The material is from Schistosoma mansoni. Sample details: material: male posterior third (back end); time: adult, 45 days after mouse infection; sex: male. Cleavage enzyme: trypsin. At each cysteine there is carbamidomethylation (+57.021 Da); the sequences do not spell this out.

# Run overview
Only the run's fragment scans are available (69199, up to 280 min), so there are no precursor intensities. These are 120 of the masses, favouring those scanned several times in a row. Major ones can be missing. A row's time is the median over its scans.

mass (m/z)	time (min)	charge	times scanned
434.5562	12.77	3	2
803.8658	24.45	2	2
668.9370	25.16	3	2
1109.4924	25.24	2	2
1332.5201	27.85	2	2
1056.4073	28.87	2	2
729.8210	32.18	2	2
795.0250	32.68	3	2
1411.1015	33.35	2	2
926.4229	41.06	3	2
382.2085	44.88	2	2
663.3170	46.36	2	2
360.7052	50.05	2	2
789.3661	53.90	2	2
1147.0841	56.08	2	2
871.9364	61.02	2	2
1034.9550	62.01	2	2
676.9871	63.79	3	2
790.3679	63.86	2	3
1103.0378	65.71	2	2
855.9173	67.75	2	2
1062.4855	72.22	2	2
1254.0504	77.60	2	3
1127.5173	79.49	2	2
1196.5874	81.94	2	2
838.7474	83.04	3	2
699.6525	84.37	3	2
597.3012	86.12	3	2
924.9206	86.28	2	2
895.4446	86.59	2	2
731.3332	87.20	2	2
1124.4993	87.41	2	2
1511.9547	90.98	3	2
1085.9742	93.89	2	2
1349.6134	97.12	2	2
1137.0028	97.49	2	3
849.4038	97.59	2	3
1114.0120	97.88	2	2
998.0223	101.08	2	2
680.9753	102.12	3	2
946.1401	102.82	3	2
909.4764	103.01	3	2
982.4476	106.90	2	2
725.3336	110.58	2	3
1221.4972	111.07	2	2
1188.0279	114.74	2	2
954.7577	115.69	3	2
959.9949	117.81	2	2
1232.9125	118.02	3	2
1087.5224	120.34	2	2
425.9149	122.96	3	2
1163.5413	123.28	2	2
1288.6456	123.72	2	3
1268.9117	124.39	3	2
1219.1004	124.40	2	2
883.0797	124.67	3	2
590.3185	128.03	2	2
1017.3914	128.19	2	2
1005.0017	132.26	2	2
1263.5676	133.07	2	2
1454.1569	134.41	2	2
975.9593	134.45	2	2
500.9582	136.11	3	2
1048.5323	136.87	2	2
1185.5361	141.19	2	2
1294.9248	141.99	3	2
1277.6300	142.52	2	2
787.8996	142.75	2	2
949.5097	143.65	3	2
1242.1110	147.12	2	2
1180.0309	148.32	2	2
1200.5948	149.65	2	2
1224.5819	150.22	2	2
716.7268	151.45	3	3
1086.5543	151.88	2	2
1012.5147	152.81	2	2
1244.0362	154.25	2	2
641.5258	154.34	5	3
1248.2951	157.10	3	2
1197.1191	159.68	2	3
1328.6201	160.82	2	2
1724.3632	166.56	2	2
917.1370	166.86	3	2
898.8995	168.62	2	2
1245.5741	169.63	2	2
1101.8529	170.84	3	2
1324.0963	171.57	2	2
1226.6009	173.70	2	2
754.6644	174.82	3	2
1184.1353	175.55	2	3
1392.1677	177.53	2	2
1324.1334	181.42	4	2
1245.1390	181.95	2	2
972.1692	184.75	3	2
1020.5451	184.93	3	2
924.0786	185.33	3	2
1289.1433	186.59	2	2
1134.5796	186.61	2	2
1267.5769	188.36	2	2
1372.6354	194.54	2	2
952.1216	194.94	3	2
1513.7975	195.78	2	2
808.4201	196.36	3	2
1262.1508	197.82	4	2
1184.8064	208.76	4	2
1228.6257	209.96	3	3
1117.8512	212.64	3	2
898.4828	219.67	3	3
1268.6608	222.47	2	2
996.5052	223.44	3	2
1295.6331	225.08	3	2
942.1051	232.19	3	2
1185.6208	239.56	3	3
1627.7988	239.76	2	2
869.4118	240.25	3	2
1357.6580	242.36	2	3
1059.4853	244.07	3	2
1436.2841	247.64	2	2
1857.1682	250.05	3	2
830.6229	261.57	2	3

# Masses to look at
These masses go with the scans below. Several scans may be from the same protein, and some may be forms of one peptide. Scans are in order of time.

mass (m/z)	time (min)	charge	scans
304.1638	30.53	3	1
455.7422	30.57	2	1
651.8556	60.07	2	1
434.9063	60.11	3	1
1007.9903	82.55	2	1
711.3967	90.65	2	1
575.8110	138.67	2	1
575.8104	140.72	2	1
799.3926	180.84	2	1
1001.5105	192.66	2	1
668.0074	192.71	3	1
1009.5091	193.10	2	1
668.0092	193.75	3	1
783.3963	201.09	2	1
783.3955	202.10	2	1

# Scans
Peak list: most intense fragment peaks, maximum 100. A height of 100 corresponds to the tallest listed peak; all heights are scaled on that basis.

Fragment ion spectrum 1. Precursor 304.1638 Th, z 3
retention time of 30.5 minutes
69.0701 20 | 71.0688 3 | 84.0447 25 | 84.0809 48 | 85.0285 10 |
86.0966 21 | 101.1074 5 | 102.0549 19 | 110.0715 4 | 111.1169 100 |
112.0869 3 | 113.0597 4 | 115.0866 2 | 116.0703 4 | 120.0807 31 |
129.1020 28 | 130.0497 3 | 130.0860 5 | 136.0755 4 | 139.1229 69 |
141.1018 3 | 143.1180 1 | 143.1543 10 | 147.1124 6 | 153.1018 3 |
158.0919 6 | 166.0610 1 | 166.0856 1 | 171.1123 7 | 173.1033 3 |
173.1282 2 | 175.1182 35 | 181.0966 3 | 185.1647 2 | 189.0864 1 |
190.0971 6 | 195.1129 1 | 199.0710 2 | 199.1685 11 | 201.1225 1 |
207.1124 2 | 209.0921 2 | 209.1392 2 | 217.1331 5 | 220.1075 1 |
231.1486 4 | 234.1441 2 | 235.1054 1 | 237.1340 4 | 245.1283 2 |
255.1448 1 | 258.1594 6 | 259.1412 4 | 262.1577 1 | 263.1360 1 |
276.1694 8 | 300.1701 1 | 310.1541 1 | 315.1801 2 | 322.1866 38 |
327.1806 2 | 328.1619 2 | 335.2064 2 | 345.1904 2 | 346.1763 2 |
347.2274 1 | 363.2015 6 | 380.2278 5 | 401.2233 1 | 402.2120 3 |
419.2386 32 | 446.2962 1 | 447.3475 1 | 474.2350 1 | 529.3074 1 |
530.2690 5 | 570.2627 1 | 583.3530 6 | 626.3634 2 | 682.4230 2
Matched peaks:
y1 +R 175.12
y2 +F 322.19
y3 +P 419.24
b2 +KF 276.17
b3 +S 363.20
y1-NH3 158.09
y3-NH3 402.21
y4-H2O 530.27
b2-H2O 258.16
b2-NH3 259.14
b3-H2O 345.19
b3-NH3 346.18
b4-H2O 474.24
a1 101.11
a3 335.21
immonium E-H2O 84.04
immonium K-NH3 84.08
immonium E 102.05
immonium R-NH3 112.09
immonium F 120.08
Best candidate: KFSEPFR
Certainty: near certain, 99%

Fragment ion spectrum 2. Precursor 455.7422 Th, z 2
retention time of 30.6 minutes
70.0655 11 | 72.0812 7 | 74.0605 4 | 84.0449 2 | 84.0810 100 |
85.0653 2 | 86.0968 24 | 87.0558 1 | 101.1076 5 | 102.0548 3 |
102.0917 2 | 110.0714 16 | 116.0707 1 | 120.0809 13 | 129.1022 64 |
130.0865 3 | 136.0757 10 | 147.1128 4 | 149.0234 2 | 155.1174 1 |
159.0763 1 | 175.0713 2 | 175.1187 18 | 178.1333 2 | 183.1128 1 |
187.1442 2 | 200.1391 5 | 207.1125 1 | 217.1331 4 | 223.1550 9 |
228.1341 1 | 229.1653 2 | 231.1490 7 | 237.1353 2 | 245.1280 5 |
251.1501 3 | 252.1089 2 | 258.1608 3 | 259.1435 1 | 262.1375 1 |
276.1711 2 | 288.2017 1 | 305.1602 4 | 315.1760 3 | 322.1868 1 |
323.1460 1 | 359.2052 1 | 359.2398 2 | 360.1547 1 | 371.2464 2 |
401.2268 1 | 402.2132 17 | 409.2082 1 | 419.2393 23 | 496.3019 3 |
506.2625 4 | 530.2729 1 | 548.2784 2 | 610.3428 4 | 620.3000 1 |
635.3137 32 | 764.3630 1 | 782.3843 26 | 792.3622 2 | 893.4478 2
Same neutral mass as scan 1, in a different charge state and at about the same time. Shared peaks include scan 1's b2, y1, y2 and y3.
Matched peaks:
y1 +R 175.12
y2 +F 322.19
y3 +P 419.24
y4 +E 548.28
y5 +S 635.31
y6 +F 782.38
b2 +KF 276.17
y2-NH3 305.16
y3-H2O 401.23
y3-NH3 402.21
y4-H2O 530.27
b2-H2O 258.16
b2-NH3 259.14
a1 101.11
immonium P 70.07
immonium E-H2O 84.04
immonium K-NH3 84.08
immonium E 102.05
immonium F 120.08
Best candidate: KFSEPFR
Certainty: near certain, 99%

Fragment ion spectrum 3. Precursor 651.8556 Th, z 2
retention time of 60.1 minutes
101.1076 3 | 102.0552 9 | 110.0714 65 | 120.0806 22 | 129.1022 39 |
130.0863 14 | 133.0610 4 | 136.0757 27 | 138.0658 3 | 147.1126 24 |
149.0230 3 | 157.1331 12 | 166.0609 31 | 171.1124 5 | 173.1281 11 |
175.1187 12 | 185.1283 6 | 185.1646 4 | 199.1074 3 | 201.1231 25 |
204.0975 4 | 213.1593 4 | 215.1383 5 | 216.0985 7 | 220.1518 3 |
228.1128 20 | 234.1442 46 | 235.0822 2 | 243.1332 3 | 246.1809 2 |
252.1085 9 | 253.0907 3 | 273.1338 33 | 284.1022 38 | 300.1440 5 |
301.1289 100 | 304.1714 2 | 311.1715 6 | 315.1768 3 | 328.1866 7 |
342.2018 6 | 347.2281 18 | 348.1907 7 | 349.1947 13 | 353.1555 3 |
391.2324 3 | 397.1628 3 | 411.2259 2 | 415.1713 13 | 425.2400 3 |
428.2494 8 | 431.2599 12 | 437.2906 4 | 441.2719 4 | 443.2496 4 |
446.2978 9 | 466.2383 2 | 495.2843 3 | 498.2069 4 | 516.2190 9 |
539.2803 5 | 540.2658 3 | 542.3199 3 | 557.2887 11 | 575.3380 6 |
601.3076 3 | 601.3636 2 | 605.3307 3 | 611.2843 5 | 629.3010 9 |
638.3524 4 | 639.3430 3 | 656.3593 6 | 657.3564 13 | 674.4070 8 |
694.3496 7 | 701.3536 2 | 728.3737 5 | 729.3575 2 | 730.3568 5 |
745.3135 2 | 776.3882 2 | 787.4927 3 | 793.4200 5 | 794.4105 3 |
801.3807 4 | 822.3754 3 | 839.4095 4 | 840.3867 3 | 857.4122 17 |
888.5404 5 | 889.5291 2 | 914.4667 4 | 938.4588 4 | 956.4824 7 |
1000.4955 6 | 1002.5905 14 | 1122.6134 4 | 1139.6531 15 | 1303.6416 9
Matched peaks:
y1 +K 147.11
y2 +S 234.14
y3 +I 347.23
y4 +V 446.30
y5 +E 575.34
y6 +V 674.41
y7 +I 787.49
y8 +T 888.54
y9 +N 1002.59
b2 +YH 301.13
b3 +N 415.17
b4 +T 516.22
b5 +I 629.30
b6 +V 728.37
b7 +E 857.41
b8 +V 956.48
y1-H2O 129.10
y1-NH3 130.09
y10-NH3 1122.61
b3-H2O 397.16
b4-H2O 498.21
b7-H2O 839.41
b7-NH3 840.39
a2 273.13
a5 601.31
internal IS-CO 173.13
internal IV-CO 185.16
internal IS 201.12
internal IV 213.16
internal TI 215.14
internal NT 216.10
internal HN 252.11
internal VEV 328.19
internal IVE 342.20
internal HNT 353.16
internal NTIV 428.25
internal IVEV 441.27
internal TIVE 443.25
internal HNTI 466.24
immonium K 101.11
immonium E 102.06
immonium H 110.07
immonium Y 136.08
Best candidate: YHNTIVEVISK
Certainty: near certain, 99%

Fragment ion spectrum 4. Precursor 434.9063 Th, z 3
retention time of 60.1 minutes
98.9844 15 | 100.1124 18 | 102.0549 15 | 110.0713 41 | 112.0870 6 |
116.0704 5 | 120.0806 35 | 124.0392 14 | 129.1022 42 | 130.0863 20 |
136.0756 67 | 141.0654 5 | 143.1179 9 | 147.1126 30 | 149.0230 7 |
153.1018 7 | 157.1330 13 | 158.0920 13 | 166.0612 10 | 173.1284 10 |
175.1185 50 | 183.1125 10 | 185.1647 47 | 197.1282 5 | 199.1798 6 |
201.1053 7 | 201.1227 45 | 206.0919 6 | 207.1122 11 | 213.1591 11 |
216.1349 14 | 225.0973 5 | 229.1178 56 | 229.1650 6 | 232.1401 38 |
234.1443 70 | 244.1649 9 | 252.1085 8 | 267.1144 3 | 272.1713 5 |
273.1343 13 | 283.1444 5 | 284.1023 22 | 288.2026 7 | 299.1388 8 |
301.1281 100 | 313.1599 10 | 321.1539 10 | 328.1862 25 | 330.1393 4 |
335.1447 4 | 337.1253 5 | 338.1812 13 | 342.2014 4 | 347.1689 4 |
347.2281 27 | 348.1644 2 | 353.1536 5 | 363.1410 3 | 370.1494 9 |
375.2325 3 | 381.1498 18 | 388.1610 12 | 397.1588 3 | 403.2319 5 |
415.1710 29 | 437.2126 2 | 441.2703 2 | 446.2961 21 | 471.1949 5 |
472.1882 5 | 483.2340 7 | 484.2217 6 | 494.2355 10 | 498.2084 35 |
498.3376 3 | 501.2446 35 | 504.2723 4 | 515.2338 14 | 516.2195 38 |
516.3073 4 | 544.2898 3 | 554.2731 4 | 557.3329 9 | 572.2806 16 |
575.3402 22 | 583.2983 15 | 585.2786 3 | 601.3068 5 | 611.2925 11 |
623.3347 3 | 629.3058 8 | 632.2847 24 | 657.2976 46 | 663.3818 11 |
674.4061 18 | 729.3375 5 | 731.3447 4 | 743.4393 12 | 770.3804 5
The same neutral mass as scan 3, in a different charge state and at about the same time. Recurring here: scan 3's b4, b5, y1, y2, y3, y4, y5 and y6.
Matched peaks:
y1 +K 147.11
y2 +S 234.14
y3 +I 347.23
y4 +V 446.30
y5 +E 575.34
y6 +V 674.41
b2 +YH 301.13
b3 +N 415.17
b4 +T 516.22
b5 +I 629.31
y1-H2O 129.10
y1-NH3 130.09
y2-H2O 216.13
y5-H2O 557.33
b3-H2O 397.16
b4-H2O 498.21
b5-H2O 611.29
a2 273.13
a5 601.31
internal VEV 328.19
internal HNT-H2O 335.14
internal IVE 342.20
internal HNT 353.15
internal IVEV 441.27
immonium E 102.05
immonium H 110.07
immonium Y 136.08
Best candidate: YHNTIVEVISK
Certainty: near certain, 99%

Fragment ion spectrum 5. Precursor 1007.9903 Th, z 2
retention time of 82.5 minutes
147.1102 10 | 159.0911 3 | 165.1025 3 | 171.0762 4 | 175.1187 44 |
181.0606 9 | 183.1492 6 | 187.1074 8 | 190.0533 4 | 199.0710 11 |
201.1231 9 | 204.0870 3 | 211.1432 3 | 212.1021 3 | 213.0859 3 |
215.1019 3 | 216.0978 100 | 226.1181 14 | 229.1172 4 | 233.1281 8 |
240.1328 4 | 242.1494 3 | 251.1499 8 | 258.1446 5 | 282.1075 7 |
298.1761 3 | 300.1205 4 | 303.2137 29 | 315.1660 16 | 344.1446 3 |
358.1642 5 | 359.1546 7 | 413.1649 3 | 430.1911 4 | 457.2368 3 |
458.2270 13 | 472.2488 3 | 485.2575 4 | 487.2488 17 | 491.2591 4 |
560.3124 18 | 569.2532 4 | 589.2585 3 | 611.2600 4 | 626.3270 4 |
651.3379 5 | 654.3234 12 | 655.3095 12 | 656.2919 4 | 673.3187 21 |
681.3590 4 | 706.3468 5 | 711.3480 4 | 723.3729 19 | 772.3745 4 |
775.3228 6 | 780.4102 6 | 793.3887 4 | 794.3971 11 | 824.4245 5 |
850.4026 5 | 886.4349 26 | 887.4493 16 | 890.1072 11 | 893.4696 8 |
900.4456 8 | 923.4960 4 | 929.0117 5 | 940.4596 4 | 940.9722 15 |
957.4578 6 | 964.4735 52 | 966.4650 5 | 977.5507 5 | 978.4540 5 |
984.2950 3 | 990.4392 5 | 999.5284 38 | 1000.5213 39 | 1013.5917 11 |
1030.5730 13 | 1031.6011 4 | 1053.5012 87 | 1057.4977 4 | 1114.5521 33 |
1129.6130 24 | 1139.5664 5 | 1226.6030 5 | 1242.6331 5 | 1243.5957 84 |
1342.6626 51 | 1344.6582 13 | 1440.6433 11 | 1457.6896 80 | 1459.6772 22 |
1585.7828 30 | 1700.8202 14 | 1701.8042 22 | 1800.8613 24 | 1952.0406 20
Matched peaks:
y1 +R 175.12
y2 +K 303.21
y5 +AGE 560.31
y6 +Y 723.37
y7 +Y 886.43
y8 +L 999.53
y9 +D 1114.55
y10 +E 1243.60
y11 +V 1342.66
y12 +D 1457.69
y13 +K 1585.78
y13++ 793.39
y14 +D 1700.82
y15++ +V 900.45
y16++ +Q 964.47
b2 +SQ 216.10
b3 +V 315.17
b4 +D 430.19
b6 +KD 673.32
b7 +V 772.37
y4-NH3 472.25
y6-NH3 706.35
y8-H2O++ 491.26
b2-NH3 199.07
b4-NH3 413.16
b6-H2O 655.31
b6-NH3 656.29
internal VD-CO 187.11
internal VE-CO 201.12
internal VD 215.10
internal VE 229.12
internal EK-H2O 240.13
internal EK 258.14
internal DVE 344.14
internal DKD 359.15
internal VDKD 458.23
Best candidate: SQVDKDVEDLYYAGEKR
Certainty: near certain, 99%

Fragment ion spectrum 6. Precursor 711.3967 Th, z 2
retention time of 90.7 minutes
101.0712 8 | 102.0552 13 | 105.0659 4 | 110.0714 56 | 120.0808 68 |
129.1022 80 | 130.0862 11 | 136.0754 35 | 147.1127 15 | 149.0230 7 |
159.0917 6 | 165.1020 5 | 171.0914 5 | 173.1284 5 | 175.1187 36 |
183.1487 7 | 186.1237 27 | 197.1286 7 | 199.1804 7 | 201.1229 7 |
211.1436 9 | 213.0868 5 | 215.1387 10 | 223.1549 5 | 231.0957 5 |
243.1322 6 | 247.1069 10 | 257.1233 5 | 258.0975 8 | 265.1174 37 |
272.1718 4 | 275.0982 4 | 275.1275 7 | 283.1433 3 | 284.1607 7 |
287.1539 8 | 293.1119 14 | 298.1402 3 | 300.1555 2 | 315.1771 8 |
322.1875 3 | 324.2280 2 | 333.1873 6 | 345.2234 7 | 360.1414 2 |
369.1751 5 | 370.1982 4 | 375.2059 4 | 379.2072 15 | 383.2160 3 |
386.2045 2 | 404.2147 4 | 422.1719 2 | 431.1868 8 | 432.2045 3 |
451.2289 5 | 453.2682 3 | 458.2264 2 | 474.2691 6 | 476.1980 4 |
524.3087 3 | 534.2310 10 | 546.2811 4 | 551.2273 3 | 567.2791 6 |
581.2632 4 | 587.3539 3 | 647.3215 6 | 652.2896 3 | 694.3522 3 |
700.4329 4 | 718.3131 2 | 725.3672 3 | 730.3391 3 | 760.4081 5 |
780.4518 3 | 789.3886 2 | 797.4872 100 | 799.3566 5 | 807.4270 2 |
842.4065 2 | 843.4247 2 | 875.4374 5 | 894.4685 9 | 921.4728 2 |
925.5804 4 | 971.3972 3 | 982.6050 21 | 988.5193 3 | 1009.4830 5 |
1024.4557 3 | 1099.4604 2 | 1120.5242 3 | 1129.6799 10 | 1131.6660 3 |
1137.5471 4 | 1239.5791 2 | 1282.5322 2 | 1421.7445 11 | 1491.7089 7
Matched peaks:
y1 +R 175.12
y3 +AV 345.22
y4 +E 474.27
y5 +I 587.35
y6 +L 700.43
y7 +P 797.49
y8 +K 925.58
y9 +G 982.61
y10 +F 1129.68
b2 +EY 293.11
y7-NH3 780.45
b2-H2O 275.10
b3-H2O 422.17
a1 102.06
a2 265.12
internal EAV 300.16
internal PLI 324.23
internal PLIE 453.27
internal PLIEA 524.31
immonium F 120.08
immonium Y 136.08
Best candidate: EYFGKPLIEAVR
Certainty: very likely, 90%

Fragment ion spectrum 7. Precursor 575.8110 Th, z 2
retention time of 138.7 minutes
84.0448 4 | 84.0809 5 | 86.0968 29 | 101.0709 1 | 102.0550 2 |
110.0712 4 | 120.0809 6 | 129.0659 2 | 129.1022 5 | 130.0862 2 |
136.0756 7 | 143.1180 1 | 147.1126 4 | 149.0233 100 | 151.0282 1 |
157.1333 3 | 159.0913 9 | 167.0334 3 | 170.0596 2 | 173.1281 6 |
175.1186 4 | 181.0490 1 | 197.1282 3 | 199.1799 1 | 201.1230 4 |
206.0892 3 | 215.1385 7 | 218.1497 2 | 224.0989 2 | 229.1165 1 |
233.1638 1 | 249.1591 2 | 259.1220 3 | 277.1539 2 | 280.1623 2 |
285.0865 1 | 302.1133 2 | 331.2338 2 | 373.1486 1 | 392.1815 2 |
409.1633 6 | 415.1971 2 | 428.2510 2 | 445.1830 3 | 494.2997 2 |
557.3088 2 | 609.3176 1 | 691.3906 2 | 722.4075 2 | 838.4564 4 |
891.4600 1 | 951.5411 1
Matched peaks:
y1 +K 147.11
y2 +A 218.15
y3 +L 331.23
y4 +Y 494.30
y6 +DL 722.41
y1-H2O 129.10
y1-NH3 130.09
y2-NH3 201.12
y7-NH3 891.46
a1 102.06
a2 215.14
internal DLY 392.18
internal IWD 415.20
immonium E-H2O 84.04
immonium K-NH3 84.08
immonium L/I 86.10
immonium Y 136.08
immonium W 159.09
Best candidate: EIWDLYLAK
Certainty: near certain, 99%

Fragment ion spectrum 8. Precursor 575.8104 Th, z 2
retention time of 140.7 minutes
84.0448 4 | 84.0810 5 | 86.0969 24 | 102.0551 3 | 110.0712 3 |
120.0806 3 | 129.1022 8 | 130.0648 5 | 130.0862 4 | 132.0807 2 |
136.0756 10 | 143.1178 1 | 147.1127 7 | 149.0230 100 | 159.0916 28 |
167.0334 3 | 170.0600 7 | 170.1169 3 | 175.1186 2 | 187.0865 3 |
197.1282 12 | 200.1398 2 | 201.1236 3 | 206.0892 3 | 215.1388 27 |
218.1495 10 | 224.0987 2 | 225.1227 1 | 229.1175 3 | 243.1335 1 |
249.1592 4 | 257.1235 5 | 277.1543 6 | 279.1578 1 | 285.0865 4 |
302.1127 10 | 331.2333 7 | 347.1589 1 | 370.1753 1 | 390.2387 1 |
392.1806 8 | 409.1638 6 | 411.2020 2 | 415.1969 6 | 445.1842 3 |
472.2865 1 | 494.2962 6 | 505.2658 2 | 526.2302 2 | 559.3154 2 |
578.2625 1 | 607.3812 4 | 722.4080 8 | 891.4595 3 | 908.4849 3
Same precursor as scan 7, but 2 min later. The peaks in common include scan 7's y1, y2, y3, y4 and y6.
Matched peaks:
y1 +K 147.11
y2 +A 218.15
y3 +L 331.23
y4 +Y 494.30
y5 +L 607.38
y6 +D 722.41
y7 +W 908.48
b2 +EI 243.13
y1-H2O 129.10
y1-NH3 130.09
y2-H2O 200.14
y2-NH3 201.12
y7-NH3 891.46
b2-H2O 225.12
b3-H2O 411.20
b4-H2O 526.23
a1 102.06
a2 215.14
internal LYL 390.24
internal DLY 392.18
internal IWD 415.20
internal DLYL 505.27
internal WDLY 578.26
immonium E-H2O 84.04
immonium K-NH3 84.08
immonium L/I 86.10
immonium Y 136.08
immonium W 159.09
Best candidate: EIWDLYLAK
Certainty: near certain, 99%

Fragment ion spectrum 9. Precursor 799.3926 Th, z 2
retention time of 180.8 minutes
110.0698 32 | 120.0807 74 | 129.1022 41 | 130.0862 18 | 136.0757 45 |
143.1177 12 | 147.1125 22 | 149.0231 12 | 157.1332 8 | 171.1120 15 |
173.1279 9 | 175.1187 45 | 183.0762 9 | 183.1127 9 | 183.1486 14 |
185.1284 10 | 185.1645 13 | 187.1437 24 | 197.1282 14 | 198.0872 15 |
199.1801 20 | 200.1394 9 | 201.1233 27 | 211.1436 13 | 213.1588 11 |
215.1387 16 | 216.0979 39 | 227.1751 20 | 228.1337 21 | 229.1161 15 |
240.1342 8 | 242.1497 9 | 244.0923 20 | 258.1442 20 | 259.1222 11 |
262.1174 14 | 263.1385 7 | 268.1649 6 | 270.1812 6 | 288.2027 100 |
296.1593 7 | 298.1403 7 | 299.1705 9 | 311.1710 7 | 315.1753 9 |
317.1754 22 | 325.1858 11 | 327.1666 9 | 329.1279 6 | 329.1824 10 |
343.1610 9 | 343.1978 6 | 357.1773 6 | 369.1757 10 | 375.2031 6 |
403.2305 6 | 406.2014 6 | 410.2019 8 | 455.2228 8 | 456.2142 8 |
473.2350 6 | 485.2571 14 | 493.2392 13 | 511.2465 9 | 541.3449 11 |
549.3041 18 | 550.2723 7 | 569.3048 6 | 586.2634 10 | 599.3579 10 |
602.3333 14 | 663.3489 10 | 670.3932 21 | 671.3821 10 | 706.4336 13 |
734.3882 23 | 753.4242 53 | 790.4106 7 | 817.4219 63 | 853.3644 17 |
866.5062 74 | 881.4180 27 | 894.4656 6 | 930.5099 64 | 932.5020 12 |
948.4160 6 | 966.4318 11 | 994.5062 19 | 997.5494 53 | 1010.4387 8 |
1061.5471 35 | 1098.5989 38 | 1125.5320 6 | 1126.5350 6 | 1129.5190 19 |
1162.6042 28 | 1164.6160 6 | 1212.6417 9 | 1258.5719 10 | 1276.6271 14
Matched peaks:
y1 +R 175.12
y2 +L 288.20
y3 +D 403.23
y5 +LM(ox) 663.35
y6 +A 734.39
y7 +M(ox) 881.42
y8 +I 994.51
b3 +SGL 258.14
b5 +NT 473.24
y7-CH4SO 817.42
y8-CH4SO 930.51
y9-CH4SO 1061.55
b3-H2O 240.13
b5-H2O 455.22
b5-NH3 456.21
b6-H2O 586.26
Best candidate: SGLNTMIM(ox)ALM(ox)DLR
Certainty: near certain, 98%

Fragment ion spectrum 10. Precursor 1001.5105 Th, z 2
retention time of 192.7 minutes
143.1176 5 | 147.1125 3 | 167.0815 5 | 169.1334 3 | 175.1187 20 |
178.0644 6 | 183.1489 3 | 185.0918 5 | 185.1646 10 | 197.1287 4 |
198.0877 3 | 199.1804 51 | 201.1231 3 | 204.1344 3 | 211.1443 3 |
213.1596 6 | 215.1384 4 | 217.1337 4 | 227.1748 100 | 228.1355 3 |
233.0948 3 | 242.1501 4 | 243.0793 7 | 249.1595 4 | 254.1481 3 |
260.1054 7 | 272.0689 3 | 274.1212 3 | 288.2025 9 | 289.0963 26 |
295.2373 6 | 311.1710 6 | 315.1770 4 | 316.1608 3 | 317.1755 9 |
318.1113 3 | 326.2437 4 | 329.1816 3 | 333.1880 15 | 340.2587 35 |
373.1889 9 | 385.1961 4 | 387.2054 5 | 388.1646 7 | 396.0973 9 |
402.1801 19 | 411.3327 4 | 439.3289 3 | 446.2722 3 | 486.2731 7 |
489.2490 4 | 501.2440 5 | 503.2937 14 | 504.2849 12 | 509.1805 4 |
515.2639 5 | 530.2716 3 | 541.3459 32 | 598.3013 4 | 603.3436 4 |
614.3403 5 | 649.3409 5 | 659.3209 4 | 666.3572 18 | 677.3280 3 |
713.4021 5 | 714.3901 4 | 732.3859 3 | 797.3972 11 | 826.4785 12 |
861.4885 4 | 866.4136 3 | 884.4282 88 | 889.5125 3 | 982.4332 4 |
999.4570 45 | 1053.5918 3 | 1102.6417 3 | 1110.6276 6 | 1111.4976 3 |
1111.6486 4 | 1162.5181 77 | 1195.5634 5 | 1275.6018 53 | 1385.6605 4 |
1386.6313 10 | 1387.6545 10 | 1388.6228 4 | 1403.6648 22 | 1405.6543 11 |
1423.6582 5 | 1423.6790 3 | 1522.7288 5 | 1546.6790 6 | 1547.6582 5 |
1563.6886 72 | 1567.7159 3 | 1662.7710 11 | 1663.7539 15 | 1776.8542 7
Matched peaks:
y1 +R 175.12
y3 +GT 333.19
y4 +L 446.27
y5 +G 503.29
y6 +Y 666.36
y7 +M 797.40
y8 +S 884.43
y9 +D 999.46
y10 +Y 1162.52
y11 +L 1275.60
y12 +Q 1403.66
y13 +C 1563.69
y14 +V 1662.77
b2 +LL 227.17
b3 +L 340.26
b4 +V 439.33
y3-H2O 315.18
y3-NH3 316.16
y8-H2O 866.41
y9-NH3 982.43
y12-H2O 1385.66
y12-NH3 1386.63
y13-NH3 1546.68
a2 199.18
a4 411.33
internal LV-CO 185.16
internal LV 213.16
internal GLG 228.14
internal QL 242.15
internal VC 260.11
internal CQ 289.10
internal LLV 326.24
internal GLGT 329.18
internal LVC 373.19
internal VCQ 388.16
internal CQL 402.18
internal LLVC 486.27
Best candidate: LLLVCQLYDSMYGLGTR
Certainty: near certain, 99%

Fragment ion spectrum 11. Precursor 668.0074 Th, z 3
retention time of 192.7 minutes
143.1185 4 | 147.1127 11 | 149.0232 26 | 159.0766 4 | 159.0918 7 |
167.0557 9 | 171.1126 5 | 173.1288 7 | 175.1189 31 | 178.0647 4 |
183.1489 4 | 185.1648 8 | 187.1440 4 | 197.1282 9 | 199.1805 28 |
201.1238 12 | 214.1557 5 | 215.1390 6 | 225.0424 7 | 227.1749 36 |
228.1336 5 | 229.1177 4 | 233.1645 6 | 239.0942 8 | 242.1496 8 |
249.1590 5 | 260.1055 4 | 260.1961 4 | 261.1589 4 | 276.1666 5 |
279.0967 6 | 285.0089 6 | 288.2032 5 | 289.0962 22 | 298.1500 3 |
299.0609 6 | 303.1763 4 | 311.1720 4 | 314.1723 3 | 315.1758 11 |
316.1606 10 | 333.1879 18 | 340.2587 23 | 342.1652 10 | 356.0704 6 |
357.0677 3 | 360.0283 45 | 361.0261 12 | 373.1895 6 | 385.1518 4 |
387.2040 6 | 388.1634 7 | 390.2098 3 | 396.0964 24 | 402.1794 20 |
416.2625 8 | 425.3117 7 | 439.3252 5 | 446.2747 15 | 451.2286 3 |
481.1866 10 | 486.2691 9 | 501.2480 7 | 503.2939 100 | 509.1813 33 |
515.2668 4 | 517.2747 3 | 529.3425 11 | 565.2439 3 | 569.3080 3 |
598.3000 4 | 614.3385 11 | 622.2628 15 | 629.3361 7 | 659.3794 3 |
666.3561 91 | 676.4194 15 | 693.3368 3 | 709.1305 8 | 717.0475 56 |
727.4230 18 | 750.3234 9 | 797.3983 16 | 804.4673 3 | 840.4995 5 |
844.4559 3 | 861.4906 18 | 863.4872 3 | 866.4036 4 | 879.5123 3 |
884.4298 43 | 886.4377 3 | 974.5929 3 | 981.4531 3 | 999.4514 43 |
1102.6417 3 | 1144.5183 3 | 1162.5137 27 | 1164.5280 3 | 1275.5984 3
Same neutral mass as scan 10, at another charge and at about the same time. The peaks in common include that scan's y4, y5, y6, y7, y8, y9, y10 and y11.
Matched peaks:
y1 +R 175.12
y2 +T 276.17
y3 +G 333.19
y4 +L 446.27
y5 +G 503.29
y6 +Y 666.36
y7 +M 797.40
y8 +S 884.43
y9 +D 999.45
y10 +Y 1162.51
y11 +L 1275.60
b2 +LL 227.17
b3 +L 340.26
b4 +V 439.33
b6 +CQ 727.42
b7 +L 840.50
y3-H2O 315.18
y3-NH3 316.16
y5-NH3 486.27
y9-H2O 981.45
y10-H2O 1144.52
a2 199.18
internal GL-CO 143.12
internal GT 159.08
internal GL 171.11
internal QL-CO 214.16
internal GLG 228.13
internal QL 242.15
internal VC 260.11
internal YD 279.10
internal CQ 289.10
internal LVC 373.19
internal VCQ 388.16
internal CQL 402.18
internal LVCQ 501.25
internal CQLY 565.24
Best candidate: LLLVCQLYDSMYGLGTR
Certainty: near certain, 99%

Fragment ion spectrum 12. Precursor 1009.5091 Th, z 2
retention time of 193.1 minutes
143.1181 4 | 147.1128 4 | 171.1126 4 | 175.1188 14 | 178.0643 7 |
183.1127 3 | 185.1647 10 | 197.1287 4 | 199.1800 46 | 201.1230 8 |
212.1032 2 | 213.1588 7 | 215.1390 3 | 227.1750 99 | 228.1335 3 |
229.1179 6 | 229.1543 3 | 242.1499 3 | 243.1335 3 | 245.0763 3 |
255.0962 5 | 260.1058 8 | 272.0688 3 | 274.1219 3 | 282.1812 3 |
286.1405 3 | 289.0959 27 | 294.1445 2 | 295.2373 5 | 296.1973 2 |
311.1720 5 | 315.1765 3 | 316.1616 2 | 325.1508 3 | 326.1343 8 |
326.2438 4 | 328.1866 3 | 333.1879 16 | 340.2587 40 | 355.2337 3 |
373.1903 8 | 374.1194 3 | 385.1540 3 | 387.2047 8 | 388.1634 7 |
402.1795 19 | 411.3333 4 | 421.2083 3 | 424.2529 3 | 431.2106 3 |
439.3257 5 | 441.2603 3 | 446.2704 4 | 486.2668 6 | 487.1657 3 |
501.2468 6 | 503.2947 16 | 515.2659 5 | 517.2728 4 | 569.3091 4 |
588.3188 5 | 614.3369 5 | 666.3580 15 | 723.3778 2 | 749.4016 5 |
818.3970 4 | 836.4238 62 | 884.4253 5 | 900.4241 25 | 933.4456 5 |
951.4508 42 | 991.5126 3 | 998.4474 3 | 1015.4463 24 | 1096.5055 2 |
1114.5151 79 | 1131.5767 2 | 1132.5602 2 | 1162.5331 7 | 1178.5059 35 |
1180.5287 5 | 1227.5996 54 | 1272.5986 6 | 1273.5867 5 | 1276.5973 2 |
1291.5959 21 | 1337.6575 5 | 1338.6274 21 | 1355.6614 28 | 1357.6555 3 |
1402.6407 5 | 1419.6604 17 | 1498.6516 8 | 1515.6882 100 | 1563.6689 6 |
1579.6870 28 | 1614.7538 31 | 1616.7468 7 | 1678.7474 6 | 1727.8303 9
Against scan 10, this peptide measures about 16.00 Da heavier. Shared peaks include that scan's b2, b3, b4, y1, y3, y4, y5 and y6. Moved by the same mass: scan 10's y8 to 900.42, y9 to 1015.45, y10 to 1178.51, y11 to 1291.60, y12 to 1419.66.
Matched peaks:
y1 +R 175.12
y3 +GT 333.19
y4 +L 446.27
y5 +G 503.29
y6 +Y 666.36
y8 +SM(ox) 900.42
y9 +D 1015.45
y10 +Y 1178.51
y11 +L 1291.60
y12 +Q 1419.66
y13 +C 1579.69
y14 +V 1678.75
b2 +LL 227.18
b3 +L 340.26
b4 +V 439.33
y3-H2O 315.18
y3-NH3 316.16
y5-NH3 486.27
y8-CH4SO 836.42
y9-CH4SO 951.45
y10-CH4SO 1114.52
y11-CH4SO 1227.60
y11-H2O 1273.59
y12-CH4SO 1355.66
y12-NH3 1402.64
y13-CH4SO 1515.69
y14-CH4SO 1614.75
y15-CH4SO 1727.83
a2 199.18
a4 411.33
internal GLG 228.13
internal LLV 326.24
internal LVC 373.19
internal VCQ 388.16
internal CQL 402.18
internal LVCQ 501.25
Best candidate: LLLVCQLYDSM(ox)YGLGTR
Certainty: near certain, 99%

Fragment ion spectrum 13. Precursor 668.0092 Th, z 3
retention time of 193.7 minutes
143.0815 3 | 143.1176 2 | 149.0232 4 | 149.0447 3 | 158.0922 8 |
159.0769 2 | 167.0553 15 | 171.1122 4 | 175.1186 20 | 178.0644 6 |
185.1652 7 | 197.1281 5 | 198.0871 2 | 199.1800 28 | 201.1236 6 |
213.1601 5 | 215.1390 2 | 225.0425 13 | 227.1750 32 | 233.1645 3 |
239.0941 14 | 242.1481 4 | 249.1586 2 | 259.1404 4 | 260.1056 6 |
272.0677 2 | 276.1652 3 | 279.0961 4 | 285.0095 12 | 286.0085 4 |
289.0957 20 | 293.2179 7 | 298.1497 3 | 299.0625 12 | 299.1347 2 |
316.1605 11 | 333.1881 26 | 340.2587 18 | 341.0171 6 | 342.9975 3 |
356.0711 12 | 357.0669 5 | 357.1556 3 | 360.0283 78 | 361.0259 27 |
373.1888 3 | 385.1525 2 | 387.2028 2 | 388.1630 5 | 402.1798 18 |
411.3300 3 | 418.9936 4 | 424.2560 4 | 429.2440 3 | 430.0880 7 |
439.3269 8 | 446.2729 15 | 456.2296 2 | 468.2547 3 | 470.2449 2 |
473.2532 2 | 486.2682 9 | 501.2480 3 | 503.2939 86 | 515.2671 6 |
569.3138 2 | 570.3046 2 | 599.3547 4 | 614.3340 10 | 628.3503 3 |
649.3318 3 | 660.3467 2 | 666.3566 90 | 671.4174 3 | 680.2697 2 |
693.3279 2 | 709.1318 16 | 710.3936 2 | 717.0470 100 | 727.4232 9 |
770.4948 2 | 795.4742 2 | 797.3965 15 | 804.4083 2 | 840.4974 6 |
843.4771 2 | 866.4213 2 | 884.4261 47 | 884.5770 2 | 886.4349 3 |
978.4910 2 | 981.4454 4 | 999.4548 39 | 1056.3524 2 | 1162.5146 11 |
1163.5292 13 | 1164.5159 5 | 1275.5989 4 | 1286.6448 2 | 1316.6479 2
Same neutral mass as scan 10, in a different charge state. Shared peaks include scan 10's y4, y5, y6, y7, y8, y9, y10 and y11.
Matched peaks:
y1 +R 175.12
y2 +T 276.17
y3 +G 333.19
y4 +L 446.27
y5 +G 503.29
y6 +Y 666.36
y7 +M 797.40
y8 +S 884.43
y9 +D 999.45
y10 +Y 1162.51
y11 +L 1275.60
b2 +LL 227.18
b3 +L 340.26
b4 +V 439.33
b5 +C 599.35
b6 +Q 727.42
b7 +L 840.50
y1-NH3 158.09
y2-NH3 259.14
y3-NH3 316.16
y4-NH3 429.24
y5-NH3 486.27
y6-NH3 649.33
y8-H2O 866.42
y9-H2O 981.45
y12-H2O++ 693.33
b6-NH3 710.39
a2 199.18
a4 411.33
internal GL-CO 143.12
internal GT 159.08
internal GL 171.11
internal LV-CO 185.17
internal LV 213.16
internal QL 242.15
internal VC 260.11
internal YD 279.10
internal CQ 289.10
internal LVC 373.19
internal VCQ 388.16
internal CQL 402.18
internal LVCQ 501.25
Best candidate: LLLVCQLYDSMYGLGTR
Certainty: near certain, 99%

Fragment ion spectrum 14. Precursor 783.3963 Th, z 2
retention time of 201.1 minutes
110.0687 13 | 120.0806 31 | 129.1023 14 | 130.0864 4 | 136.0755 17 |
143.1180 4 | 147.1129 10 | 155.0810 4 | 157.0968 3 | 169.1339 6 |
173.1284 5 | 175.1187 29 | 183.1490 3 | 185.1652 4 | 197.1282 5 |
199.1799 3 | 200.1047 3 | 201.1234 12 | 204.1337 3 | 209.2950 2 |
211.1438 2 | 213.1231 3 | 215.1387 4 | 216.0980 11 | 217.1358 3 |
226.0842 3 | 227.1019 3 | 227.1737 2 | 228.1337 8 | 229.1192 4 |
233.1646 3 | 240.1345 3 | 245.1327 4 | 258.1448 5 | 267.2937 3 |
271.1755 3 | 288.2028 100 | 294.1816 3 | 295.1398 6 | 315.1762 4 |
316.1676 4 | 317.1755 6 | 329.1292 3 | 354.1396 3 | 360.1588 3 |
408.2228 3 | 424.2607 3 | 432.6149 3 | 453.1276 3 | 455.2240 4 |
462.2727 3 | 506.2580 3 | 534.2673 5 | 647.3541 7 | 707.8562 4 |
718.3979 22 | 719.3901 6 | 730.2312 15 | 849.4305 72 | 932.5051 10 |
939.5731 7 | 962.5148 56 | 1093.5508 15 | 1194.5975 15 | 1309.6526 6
Relative to scan 9, this peptide measures about 31.99 Da lighter. Recurring here: that scan's b3, y1 and y2. Shifted by that mass: that scan's y7 to 849.43, y8 to 962.51.
Matched peaks:
y1 +R 175.12
y2 +L 288.20
y4 +MD 534.27
y5 +L 647.35
y6 +A 718.40
y7 +M 849.43
y8 +I 962.51
y9 +M 1093.55
y10 +T 1194.60
b3 +SGL 258.14
y2-NH3 271.18
b3-H2O 240.13
b5-H2O 455.22
internal DL-CO 201.12
internal NT 216.10
internal MI-CO 217.14
internal LN 228.13
internal DL 229.12
internal MI 245.13
internal IMA 316.17
internal LMD 360.16
Best candidate: SGLNTMIMALMDLR
Certainty: near certain, 99%

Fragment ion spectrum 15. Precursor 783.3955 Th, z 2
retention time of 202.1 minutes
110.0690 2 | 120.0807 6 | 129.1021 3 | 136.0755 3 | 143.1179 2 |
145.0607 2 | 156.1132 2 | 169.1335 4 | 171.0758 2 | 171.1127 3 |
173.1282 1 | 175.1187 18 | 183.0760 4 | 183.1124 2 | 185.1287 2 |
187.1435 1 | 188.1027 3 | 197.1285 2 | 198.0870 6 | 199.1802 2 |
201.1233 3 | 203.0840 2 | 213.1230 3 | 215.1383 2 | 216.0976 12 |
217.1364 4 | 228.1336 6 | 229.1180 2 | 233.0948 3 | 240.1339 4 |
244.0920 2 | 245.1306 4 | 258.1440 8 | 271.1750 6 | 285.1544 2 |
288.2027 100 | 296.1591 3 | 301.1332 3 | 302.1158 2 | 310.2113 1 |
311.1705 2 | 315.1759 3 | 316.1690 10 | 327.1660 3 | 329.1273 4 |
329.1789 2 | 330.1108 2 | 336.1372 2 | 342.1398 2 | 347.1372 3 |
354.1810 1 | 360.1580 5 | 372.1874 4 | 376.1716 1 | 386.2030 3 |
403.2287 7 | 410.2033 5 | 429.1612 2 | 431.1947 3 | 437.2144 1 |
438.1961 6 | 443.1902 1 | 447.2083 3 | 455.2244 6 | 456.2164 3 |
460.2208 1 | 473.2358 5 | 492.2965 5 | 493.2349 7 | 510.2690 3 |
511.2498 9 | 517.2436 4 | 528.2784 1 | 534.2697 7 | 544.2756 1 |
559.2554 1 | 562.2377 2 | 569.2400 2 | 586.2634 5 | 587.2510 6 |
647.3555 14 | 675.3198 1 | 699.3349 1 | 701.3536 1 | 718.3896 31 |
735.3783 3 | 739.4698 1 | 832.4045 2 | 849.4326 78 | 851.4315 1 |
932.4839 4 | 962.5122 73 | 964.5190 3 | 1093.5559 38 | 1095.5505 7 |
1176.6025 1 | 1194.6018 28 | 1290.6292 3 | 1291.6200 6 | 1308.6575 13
Same precursor as scan 14. Shared peaks include scan 14's y2, y4, y5, y6, y7, y8, y9 and y10.
Matched peaks:
y1 +R 175.12
y2 +L 288.20
y3 +D 403.23
y4 +M 534.27
y5 +L 647.36
y6 +A 718.39
y7 +M 849.43
y8 +I 962.51
y9 +M 1093.56
y10 +T 1194.60
y11 +N 1308.66
b2 +SG 145.06
b3 +L 258.14
b4 +N 372.19
b5 +T 473.24
y2-NH3 271.18
y3-NH3 386.20
y4-NH3 517.24
y7-NH3 832.40
y10-H2O 1176.60
y11-H2O 1290.63
y11-NH3 1291.62
b3-H2O 240.13
b4-H2O 354.18
b5-H2O 455.22
b6-H2O 586.26
b6-NH3 587.25
internal GL-CO 143.12
internal GL 171.11
internal AL 185.13
internal NT-CO 188.10
internal NT-H2O 198.09
internal DL-CO 201.12
internal MA 203.08
internal NT 216.10
internal MI-CO 217.14
internal LN 228.13
internal DL 229.12
internal TM 233.09
internal MI 245.13
internal GLN 285.15
internal LNT-H2O 311.17
internal IMA 316.17
internal NTM-H2O 329.13
internal LNT 329.18
internal NTM 347.14
internal LMD 360.16
internal MIM 376.17
internal ALMD 431.19
internal MIMA 447.21
internal LNTM 460.22
Best candidate: SGLNTMIMALMDLR
Certainty: near certain, 99%

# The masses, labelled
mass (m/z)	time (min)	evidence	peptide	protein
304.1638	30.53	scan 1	KFSEPFR	Annexin B2 (C3VEV0)
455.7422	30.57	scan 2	KFSEPFR	Annexin B2 (C3VEV0)
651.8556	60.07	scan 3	YHNTIVEVISK	Annexin B2 (C3VEV0)
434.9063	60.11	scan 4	YHNTIVEVISK	Annexin B2 (C3VEV0)
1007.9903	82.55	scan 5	SQVDKDVEDLYYAGEKR	Annexin B2 (C3VEV0)
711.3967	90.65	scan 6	EYFGKPLIEAVR	Annexin B2 (C3VEV0)
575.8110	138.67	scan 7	EIWDLYLAK	Annexin B2 (C3VEV0)
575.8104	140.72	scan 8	EIWDLYLAK	Annexin B2 (C3VEV0)
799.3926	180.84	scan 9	SGLNTMIM(ox)ALM(ox)DLR	Annexin B2 (C3VEV0)
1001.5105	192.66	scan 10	LLLVCQLYDSMYGLGTR	Annexin B2 (C3VEV0)
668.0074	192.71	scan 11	LLLVCQLYDSMYGLGTR	Annexin B2 (C3VEV0)
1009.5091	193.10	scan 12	LLLVCQLYDSM(ox)YGLGTR	Annexin B2 (C3VEV0)
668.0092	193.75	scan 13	LLLVCQLYDSMYGLGTR	Annexin B2 (C3VEV0)
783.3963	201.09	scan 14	SGLNTMIMALMDLR	Annexin B2 (C3VEV0)
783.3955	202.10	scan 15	SGLNTMIMALMDLR	Annexin B2 (C3VEV0)

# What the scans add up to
- Scans 1, 2, 3, 4, 5, 6, 7, 8, 9, 10, 11, 12, 13, 14 and 15: 7 peptides of Annexin B2 (C3VEV0). These scans cover residues 191-207, 230-287 and 312-323 of its 340 residues.